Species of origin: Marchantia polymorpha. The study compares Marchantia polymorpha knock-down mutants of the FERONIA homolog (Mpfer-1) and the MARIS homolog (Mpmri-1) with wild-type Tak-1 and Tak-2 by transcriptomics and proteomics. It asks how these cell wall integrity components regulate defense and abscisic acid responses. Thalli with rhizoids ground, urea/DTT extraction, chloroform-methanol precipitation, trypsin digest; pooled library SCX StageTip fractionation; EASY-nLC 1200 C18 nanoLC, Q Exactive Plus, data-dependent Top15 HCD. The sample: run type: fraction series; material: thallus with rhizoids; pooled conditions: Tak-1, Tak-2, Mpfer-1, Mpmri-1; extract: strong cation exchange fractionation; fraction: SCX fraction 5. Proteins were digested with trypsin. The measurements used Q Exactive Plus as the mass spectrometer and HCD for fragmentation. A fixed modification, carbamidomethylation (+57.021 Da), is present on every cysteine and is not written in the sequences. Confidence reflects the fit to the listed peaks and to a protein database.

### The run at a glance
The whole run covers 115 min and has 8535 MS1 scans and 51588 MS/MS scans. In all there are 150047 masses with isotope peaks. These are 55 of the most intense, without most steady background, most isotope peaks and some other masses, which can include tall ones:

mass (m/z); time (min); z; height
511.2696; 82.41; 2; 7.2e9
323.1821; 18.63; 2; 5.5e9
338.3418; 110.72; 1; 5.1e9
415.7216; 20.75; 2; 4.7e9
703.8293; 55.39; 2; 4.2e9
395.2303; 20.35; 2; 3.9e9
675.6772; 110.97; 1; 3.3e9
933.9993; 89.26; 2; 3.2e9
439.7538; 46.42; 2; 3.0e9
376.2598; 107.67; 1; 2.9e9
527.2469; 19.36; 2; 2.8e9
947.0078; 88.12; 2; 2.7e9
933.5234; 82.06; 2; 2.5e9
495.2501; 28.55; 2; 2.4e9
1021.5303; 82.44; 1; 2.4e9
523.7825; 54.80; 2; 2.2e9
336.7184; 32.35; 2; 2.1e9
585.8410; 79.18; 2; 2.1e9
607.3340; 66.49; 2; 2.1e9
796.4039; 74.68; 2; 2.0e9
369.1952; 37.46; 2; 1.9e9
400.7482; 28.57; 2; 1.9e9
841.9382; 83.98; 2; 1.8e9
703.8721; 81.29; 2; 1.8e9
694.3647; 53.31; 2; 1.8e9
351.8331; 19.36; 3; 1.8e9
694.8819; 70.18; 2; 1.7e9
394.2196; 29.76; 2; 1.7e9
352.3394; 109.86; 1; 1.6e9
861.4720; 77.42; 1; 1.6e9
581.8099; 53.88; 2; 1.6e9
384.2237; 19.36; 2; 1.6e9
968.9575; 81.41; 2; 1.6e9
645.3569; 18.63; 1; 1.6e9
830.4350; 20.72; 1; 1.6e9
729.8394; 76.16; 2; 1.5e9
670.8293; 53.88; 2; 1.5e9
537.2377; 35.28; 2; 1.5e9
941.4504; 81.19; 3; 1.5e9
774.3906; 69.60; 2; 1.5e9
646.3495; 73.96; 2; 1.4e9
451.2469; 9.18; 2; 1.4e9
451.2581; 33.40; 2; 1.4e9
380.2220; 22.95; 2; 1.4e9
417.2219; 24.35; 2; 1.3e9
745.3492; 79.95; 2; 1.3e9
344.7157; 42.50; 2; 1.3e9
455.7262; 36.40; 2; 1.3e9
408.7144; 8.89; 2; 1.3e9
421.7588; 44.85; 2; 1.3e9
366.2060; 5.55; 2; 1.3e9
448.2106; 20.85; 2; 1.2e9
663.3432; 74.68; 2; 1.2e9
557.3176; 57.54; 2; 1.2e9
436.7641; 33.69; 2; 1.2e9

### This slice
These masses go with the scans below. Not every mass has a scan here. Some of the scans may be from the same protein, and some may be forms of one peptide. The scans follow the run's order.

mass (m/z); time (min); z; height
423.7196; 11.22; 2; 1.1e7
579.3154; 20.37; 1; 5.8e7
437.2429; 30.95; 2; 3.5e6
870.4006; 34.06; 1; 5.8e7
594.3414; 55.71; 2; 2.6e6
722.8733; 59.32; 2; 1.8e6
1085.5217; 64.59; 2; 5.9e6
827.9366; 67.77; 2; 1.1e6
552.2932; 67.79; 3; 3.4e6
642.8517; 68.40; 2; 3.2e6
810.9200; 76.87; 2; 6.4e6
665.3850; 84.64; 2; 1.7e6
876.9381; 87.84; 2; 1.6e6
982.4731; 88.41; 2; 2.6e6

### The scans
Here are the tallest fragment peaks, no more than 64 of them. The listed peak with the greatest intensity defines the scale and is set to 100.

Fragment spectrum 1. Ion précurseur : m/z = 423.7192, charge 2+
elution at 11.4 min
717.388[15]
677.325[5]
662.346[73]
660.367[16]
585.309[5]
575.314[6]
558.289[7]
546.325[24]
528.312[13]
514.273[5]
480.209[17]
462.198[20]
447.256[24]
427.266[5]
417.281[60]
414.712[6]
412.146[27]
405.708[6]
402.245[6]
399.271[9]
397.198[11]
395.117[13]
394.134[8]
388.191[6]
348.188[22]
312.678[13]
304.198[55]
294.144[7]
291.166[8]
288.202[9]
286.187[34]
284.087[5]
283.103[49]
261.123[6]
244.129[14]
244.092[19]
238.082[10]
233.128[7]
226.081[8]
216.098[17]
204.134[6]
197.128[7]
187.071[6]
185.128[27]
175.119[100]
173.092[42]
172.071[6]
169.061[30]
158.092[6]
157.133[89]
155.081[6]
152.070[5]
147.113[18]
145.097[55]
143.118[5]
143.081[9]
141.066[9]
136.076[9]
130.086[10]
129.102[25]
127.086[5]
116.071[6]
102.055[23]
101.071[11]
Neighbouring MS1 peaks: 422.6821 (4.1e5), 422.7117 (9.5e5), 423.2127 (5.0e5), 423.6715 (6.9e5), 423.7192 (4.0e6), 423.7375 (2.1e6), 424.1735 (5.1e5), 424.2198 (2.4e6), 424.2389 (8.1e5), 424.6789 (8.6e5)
Annotation: no ion series assigned
Candidates: no peptide assigned
Several fragments fit a peptide of similar m/z: ALSQVGSGK (2+, m/z 423.74): y1 147.113, b2 185.128, y2 204.134, y3 291.166, y4 348.188, y5 447.256, y6 575.314, y7 662.346

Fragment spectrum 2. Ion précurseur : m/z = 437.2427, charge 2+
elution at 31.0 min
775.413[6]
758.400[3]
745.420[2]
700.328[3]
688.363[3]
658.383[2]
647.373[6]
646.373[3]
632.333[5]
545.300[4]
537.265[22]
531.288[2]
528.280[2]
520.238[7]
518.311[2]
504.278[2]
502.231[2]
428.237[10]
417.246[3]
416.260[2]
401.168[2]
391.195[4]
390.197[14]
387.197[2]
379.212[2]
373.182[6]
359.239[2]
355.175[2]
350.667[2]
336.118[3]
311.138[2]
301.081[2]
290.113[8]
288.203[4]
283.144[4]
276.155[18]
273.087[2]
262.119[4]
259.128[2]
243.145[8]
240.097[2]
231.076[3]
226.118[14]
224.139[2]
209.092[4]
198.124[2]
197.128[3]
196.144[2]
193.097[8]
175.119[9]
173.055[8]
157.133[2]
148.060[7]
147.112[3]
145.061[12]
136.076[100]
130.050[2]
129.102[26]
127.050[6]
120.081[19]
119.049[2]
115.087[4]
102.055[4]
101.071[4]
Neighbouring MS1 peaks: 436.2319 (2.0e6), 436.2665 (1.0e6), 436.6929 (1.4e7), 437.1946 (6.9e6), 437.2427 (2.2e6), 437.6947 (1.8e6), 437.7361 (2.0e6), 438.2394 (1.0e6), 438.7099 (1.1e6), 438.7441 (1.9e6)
Annotation:
- 175.119: y1
- 359.239: y3
- 531.288: y5
- 632.333: y6
- 745.420: y7
- 224.139: b2-18
- 101.071: a1
- 428.237: p-18^2
Candidates: {"QLTGDLAR": "85%", "another sequence or form": "15%"}
Source protein: Carbohydrate binding module family 25 domain-containing protein (AXG93_1712s1580, A0A176VYV4)
Probable second peptide in the scan: DGYFNKE (2+, m/z 436.69): y1 148.060, b2 173.055, y2 276.155, b3 336.118, y3 390.197, y4 537.265, y5 700.328

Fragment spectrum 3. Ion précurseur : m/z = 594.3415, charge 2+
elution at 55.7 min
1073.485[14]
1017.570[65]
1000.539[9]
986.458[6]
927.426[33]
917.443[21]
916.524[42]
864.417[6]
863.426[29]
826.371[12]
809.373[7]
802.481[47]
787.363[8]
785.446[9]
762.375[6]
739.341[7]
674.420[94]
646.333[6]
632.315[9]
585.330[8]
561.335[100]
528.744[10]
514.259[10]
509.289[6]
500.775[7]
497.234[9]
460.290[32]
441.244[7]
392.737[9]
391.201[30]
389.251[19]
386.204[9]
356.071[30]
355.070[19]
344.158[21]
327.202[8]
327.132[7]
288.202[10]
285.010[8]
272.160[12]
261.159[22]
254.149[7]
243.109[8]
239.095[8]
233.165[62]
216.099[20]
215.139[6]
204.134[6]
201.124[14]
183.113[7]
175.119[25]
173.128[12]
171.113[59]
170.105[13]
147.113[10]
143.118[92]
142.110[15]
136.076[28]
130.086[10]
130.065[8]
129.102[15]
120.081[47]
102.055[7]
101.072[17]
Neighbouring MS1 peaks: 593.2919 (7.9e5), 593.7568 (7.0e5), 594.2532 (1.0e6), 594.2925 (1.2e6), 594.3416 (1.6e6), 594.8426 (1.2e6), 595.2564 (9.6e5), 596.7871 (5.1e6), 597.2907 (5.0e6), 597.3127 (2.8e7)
Annotation:
- 175.119: y1
- 288.202: y2
- 389.251: y3
- 460.290: y4
- 561.335: y5
- 674.420: y6
- 802.481: y7
- 916.524: y8
- 1017.570: y9
- 509.289: y9^2
- 171.113: b2
- 272.160: b3
- 386.204: b4
- 514.259: b5
- 785.446: y7-17
- 392.737: y7-18^2
- 1000.539: y9-17
- 500.775: y9-17^2
- 254.149: b3-18
- 497.234: b5-17
- 143.118: a2
- 585.330: p-18^2
- 173.128: internal VT-28
- 183.113: internal VT-18
- 201.124: internal VT
- 215.139: internal LT
- 216.099: internal TN
- 243.109: internal NQ
- 344.158: internal TNQ
- 101.072: immonium Q
Candidates: {"AVTNQLTATLR": "99%"}
Source protein: Carbohydrate binding module family 25 domain-containing protein (AXG93_1712s1580, A0A176VYV4)

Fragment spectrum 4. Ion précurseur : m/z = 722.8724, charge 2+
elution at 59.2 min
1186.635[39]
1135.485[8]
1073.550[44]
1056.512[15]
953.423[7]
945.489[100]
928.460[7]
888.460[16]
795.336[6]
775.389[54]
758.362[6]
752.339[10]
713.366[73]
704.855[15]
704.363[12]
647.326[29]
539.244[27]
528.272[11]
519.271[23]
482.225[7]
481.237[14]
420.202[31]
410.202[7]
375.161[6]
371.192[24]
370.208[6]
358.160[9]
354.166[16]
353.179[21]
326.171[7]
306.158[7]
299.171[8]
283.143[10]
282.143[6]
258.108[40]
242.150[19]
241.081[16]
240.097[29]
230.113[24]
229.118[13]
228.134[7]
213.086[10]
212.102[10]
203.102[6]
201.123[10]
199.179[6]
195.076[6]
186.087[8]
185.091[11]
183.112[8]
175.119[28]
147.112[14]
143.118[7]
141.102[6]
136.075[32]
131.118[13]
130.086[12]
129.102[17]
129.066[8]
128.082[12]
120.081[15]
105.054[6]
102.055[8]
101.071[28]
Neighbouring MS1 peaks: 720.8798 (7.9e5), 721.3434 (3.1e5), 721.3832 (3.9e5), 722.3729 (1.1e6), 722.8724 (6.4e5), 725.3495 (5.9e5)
Annotation:
- 175.119: y1
- 306.158: y2
- 420.202: y3
- 519.271: y4
- 647.326: y5
- 775.389: y6
- 888.460: y7
- 945.489: y8
- 1073.550: y9
- 1186.635: y10
- 258.108: b2
- 371.192: b3
- 758.362: y6-17
- 928.460: y8-17
- 1056.512: y9-17
- 240.097: b2-18
- 241.081: b2-17
- 353.179: b3-18
- 354.166: b3-17
- 481.237: b4-18
- 482.225: b4-17
- 539.244: b5-17
- 101.071: a1
- 230.113: a2
- 713.366: p-18^2
- 186.087: internal QG
- 228.134: internal QV
- 242.150: internal LQ
- 299.171: internal LQG
- 370.208: internal LQQ
- 102.055: immonium E
Candidates: {"QELQGLQQVNMR as its M+1 isotope": "99%"}
Source protein: Carbohydrate binding module family 25 domain-containing protein (AXG93_1712s1580, A0A176VYV4)

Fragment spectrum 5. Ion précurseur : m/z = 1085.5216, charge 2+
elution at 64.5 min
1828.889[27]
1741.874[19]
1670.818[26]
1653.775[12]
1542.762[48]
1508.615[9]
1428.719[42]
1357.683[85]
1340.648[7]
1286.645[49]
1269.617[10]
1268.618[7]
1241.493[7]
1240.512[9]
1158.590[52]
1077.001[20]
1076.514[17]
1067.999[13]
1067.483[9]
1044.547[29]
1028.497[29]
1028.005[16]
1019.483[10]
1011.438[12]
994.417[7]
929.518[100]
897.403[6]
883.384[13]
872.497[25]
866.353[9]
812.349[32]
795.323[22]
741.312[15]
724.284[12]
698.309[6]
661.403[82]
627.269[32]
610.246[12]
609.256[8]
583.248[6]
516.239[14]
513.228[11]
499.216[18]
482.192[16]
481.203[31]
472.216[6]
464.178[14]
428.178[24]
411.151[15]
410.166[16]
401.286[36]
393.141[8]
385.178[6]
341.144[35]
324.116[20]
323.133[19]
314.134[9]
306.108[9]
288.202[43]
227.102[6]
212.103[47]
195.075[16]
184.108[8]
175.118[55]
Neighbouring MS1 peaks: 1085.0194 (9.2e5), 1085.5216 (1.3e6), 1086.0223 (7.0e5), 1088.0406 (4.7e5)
Annotation:
- 175.118: y1
- 288.202: y2
- 401.286: y3
- 661.403: y5
- 872.497: y7
- 929.518: y8
- 1044.547: y9
- 1158.590: y10
- 1286.645: y11
- 1357.683: y12
- 1428.719: y13
- 1542.762: y14
- 1670.818: y15
- 1741.874: y16
- 1828.889: y17
- 1028.005: y19^2
- 212.103: b2
- 341.144: b3
- 428.178: b4
- 499.216: b5
- 627.269: b6
- 741.312: b7
- 812.349: b8
- 883.384: b9
- 1011.438: b10
- 1240.512: b12
- 1508.615: b15
- 1269.617: y11-17
- 1340.648: y12-17
- 1653.775: y15-17
- 1019.483: y19-17^2
- 195.075: b2-17
- 323.133: b3-18
- 324.116: b3-17
- 410.166: b4-18
- 411.151: b4-17
- 481.203: b5-18
- 482.192: b5-17
- 609.256: b6-18
- 610.246: b6-17
- 724.284: b7-17
- 795.323: b8-17
- 866.353: b9-17
- 994.417: b10-17
- 184.108: a2
- 1076.514: p-17^2
- 227.102: internal PE
- 314.134: internal PES
- 472.216: internal PNPY
- 513.228: internal PESAQ
- 1028.497: y19^2 isotope
Candidates: {"NPESAQNAAQNDGPNPYLLR as its M+1 isotope": "99%"}
Source protein: Senescence domain-containing protein (AXG93_2062s1380, A0A176VEW2)

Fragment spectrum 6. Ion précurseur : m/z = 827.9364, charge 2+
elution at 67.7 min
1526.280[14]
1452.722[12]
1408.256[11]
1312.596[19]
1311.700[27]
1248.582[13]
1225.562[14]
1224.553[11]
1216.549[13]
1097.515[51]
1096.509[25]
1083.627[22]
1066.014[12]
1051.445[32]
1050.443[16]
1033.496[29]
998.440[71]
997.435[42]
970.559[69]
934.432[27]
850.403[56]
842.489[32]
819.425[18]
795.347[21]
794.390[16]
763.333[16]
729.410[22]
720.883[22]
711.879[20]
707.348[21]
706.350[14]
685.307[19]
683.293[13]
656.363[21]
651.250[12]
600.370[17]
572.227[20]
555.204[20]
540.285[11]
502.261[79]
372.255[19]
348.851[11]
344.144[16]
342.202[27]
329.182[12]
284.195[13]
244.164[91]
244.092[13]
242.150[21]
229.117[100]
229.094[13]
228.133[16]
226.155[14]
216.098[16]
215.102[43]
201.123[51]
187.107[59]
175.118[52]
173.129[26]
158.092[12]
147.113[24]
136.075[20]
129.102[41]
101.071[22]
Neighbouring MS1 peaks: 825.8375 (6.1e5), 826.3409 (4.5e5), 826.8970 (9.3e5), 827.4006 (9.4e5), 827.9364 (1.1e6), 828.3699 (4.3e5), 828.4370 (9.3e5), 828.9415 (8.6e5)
Annotation:
- 147.113: y1
- 244.164: y2
- 372.255: y3
- 600.370: y5
- 729.410: y6
- 842.489: y7
- 970.559: y8
- 1083.627: y9
- 1311.700: y11
- 656.363: y11^2
- 720.883: y12^2
- 215.102: b2
- 344.144: b3
- 572.227: b5
- 685.307: b6
- 706.350: b12^2
- 129.102: y1-18
- 226.155: y2-18
- 711.879: y12-18^2
- 555.204: b5-17
- 795.347: b7-18
- 187.107: a2
- 819.425: p-17^2
- 101.071: immonium Q
Candidates: {"DVENNIQLEDLKPK": "99%"}
Source protein: Carbohydrate binding module family 25 domain-containing protein (AXG93_1712s1580, A0A176VYV4)
Probable second peptide in the scan: VELSQVM[+15.9949]GSGFPTER (2+, m/z 826.89): y1 175.118, b2 229.117, b3 342.202, y4 502.261, y8 850.403, y9 997.435, y10 1096.509, y11 1224.553, b12 1248.582

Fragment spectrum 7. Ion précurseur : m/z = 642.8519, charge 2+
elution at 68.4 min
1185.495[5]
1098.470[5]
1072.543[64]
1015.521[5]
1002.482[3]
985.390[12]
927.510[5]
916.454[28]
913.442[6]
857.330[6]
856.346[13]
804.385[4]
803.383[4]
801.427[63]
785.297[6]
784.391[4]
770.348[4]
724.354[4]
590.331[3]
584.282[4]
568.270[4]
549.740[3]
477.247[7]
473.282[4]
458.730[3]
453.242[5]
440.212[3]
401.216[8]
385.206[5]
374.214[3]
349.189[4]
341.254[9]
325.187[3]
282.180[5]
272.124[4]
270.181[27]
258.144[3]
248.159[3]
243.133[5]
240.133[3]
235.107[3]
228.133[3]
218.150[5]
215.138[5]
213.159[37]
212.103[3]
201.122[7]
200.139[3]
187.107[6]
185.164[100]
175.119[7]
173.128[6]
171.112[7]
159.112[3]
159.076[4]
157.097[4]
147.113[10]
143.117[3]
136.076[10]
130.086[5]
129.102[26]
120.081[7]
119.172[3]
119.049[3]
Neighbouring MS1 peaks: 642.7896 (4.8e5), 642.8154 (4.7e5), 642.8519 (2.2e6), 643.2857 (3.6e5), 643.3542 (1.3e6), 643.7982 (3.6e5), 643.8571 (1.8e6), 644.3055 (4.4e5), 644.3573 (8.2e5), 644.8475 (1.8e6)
Annotation:
- 147.113: y1
- 218.150: y2
- 349.189: y3
- 477.247: y4
- 590.331: y5
- 801.427: y7
- 401.216: y7^2
- 916.454: y8
- 458.730: y8^2
- 1015.521: y9
- 1072.543: y10
- 213.159: b2
- 270.181: b3
- 129.102: y1-18
- 130.086: y1-17
- 200.139: y2-18
- 201.122: y2-17
- 185.164: a2
- 143.117: internal IG-28
- 157.097: internal GV
- 171.112: internal IG
- 212.103: internal PN
- 228.133: internal NL
- 272.124: internal GVD
- 325.187: internal PNL
- 385.206: internal IGVD
- 440.212: internal DPNL
- 453.242: internal PNLQ
- 584.282: internal PNLQM
Candidates: {"VIGVDPNLQMAK": "99%"}
Source protein: Carbohydrate binding module family 25 domain-containing protein (AXG93_1712s1580, A0A176VYV4)

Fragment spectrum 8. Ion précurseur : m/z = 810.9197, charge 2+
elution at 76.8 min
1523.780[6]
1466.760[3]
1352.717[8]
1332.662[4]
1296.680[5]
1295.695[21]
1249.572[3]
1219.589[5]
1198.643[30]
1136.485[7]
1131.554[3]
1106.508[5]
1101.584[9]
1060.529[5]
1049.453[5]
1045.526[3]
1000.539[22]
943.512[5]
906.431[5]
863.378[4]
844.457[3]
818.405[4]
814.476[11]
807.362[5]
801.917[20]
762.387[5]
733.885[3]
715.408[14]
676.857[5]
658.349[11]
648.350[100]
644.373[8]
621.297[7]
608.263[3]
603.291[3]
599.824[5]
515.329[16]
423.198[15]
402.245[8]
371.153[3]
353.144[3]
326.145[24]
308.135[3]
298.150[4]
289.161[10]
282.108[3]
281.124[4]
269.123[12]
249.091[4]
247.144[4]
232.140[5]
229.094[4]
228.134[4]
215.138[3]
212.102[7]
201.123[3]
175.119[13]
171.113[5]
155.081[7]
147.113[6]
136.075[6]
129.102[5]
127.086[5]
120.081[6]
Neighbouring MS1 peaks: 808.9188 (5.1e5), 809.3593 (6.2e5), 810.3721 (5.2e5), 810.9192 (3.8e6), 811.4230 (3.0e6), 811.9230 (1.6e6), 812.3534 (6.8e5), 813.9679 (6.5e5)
Annotation: no ion series assigned
Candidates: unassigned

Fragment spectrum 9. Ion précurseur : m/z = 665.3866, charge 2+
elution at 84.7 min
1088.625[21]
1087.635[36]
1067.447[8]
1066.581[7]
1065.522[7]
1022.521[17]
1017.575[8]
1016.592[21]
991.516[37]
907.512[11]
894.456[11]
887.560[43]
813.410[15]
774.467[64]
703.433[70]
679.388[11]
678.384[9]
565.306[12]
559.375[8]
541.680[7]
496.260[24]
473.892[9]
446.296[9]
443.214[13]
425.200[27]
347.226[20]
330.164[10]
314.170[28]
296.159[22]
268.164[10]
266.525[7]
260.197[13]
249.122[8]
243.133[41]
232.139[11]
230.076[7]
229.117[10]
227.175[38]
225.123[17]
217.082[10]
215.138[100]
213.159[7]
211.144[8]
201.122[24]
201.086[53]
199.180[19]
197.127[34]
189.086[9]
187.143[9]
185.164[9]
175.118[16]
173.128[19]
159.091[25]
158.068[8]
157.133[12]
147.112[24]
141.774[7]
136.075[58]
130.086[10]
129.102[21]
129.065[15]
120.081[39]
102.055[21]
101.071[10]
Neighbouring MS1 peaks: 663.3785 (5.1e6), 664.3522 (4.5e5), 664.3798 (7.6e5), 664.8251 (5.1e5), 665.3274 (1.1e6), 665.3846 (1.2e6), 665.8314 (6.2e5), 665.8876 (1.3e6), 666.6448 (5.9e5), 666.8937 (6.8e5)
Annotation:
- 147.112: y1
- 260.197: y2
- 347.226: y3
- 446.296: y4
- 559.375: y5
- 703.433: y7
- 774.467: y8
- 887.560: y9
- 1016.592: y10
- 1087.635: y11
- 243.133: b2
- 314.170: b3
- 443.214: b4
- 129.102: y1-18
- 130.086: y1-17
- 225.123: b2-18
- 296.159: b3-18
- 425.200: b4-18
- 102.055: a1
- 215.138: a2
- 101.071: internal AG-28
- 129.065: internal AG
- 173.128: internal SL-28
- 185.164: internal LV-28
- 201.086: internal AE
- 201.122: internal SL
- 213.159: internal LV
Candidates: {"EIAELAGSLVSLK": "99%"}
Source protein: Carbohydrate binding module family 25 domain-containing protein (AXG93_1712s1580, A0A176VYV4)

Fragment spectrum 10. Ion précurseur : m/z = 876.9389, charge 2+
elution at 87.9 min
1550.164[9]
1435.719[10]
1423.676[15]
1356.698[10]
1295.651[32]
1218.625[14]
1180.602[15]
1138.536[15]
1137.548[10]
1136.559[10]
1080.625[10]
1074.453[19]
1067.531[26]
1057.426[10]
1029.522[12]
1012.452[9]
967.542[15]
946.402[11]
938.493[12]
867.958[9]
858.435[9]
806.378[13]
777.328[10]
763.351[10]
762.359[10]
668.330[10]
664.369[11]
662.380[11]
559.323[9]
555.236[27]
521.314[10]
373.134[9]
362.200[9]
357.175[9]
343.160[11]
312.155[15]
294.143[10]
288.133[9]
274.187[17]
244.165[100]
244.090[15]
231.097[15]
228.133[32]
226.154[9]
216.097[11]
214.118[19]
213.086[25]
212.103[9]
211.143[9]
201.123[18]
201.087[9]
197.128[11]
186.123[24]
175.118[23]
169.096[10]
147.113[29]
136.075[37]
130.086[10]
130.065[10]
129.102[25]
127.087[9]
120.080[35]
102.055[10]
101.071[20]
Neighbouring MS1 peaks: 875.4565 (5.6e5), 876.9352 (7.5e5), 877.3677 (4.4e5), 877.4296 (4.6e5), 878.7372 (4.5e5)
Annotation:
- 147.113: y1
- 244.165: y2
- 662.380: y6
- 938.493: y8
- 1067.531: y9
- 1180.602: y10
- 1295.651: y11
- 231.097: b2
- 129.102: y1-18
- 130.086: y1-17
- 226.154: y2-18
- 213.086: b2-18
- 312.155: b3-18
- 555.236: b5-18
- 668.330: b6-18
- 1074.453: b9-17
- 102.055: a1
- 343.160: internal VQD
- 357.175: internal QDL
- 101.071: immonium Q
- 120.080: immonium F
Candidates: {"ETVQDLEFEGFTIPK": "99%"}
Source protein: Cytochrome P450 (AXG93_3218s1160, A0A176WHS3)

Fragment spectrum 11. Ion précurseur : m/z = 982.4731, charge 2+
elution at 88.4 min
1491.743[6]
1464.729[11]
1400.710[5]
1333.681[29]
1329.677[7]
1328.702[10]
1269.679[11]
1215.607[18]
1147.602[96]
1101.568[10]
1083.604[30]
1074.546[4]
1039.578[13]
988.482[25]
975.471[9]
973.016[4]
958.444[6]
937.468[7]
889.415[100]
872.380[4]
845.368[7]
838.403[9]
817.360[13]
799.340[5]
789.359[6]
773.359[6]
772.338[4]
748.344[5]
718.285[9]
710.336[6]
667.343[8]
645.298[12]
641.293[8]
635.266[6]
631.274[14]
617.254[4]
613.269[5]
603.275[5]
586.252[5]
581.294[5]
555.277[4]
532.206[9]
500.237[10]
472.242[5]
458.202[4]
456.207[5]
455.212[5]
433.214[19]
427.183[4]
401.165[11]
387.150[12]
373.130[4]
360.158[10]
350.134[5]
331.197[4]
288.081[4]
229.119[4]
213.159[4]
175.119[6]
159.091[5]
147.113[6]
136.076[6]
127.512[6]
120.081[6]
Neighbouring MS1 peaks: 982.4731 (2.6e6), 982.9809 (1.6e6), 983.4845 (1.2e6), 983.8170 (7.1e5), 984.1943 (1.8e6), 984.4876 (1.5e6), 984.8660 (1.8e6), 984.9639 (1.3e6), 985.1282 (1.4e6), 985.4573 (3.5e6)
Annotation:
- 147.113: y1
- 581.294: y5
- 710.336: y6
- 838.403: y7
- 937.468: y8
- 1147.602: y10
- 1333.681: y11
- 667.343: y11^2
- 1464.729: y12
- 387.150: b4
- 500.237: b5
- 631.274: b6
- 817.360: b7
- 1083.604: y10-64
- 1269.679: y11-64
- 613.269: b6-18
- 799.340: b7-18
- 472.242: a5
- 789.359: a7
- 288.081: internal GDD
- 360.158: internal DLM
- 401.165: internal GDDL
- 159.091: immonium W
Candidates: {"VGDDLMWPLVQEM[+15.9949]STVK": "90%"}
Source protein: Senescence domain-containing protein (AXG93_2062s1380, A0A176VEW2)

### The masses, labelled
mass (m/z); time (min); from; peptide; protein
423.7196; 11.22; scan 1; unassigned; -
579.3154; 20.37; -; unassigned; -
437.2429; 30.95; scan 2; QLTGDLAR; Carbohydrate binding module family 25 domain-containing protein (A0A176VYV4)
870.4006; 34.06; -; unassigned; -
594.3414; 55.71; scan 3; AVTNQLTATLR; Carbohydrate binding module family 25 domain-containing protein (A0A176VYV4)
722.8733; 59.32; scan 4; QELQGLQQVNMR as its M+1 isotope; Carbohydrate binding module family 25 domain-containing protein (A0A176VYV4)
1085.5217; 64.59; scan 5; NPESAQNAAQNDGPNPYLLR as its M+1 isotope; Senescence domain-containing protein (A0A176VEW2)
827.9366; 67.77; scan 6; DVENNIQLEDLKPK; Carbohydrate binding module family 25 domain-containing protein (A0A176VYV4)
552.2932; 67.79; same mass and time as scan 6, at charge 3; DVENNIQLEDLKPK; Carbohydrate binding module family 25 domain-containing protein (A0A176VYV4)
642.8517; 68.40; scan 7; VIGVDPNLQMAK; Carbohydrate binding module family 25 domain-containing protein (A0A176VYV4)
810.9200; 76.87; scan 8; unassigned; -
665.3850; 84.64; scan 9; EIAELAGSLVSLK; Carbohydrate binding module family 25 domain-containing protein (A0A176VYV4)
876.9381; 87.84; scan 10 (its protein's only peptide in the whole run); ETVQDLEFEGFTIPK; Cytochrome P450 (A0A176WHS3) (rests on one peptide)
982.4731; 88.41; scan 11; VGDDLMWPLVQEM[+15.9949]STVK; Senescence domain-containing protein (A0A176VEW2)

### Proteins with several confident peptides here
- Scans 2, 3, 4, 6, 7 and 9: 6 peptides of Carbohydrate binding module family 25 domain-containing protein (AXG93_1712s1580, A0A176VYV4). These scans cover residues 238-249, 661-673, 708-718, 756-769, 916-927 and 1003-1010 of its 1361 residues.
- Scans 5 and 11: 2 peptides of Senescence domain-containing protein (AXG93_2062s1380, A0A176VEW2). These scans cover residues 47-66 and 158-174 of its 519 residues.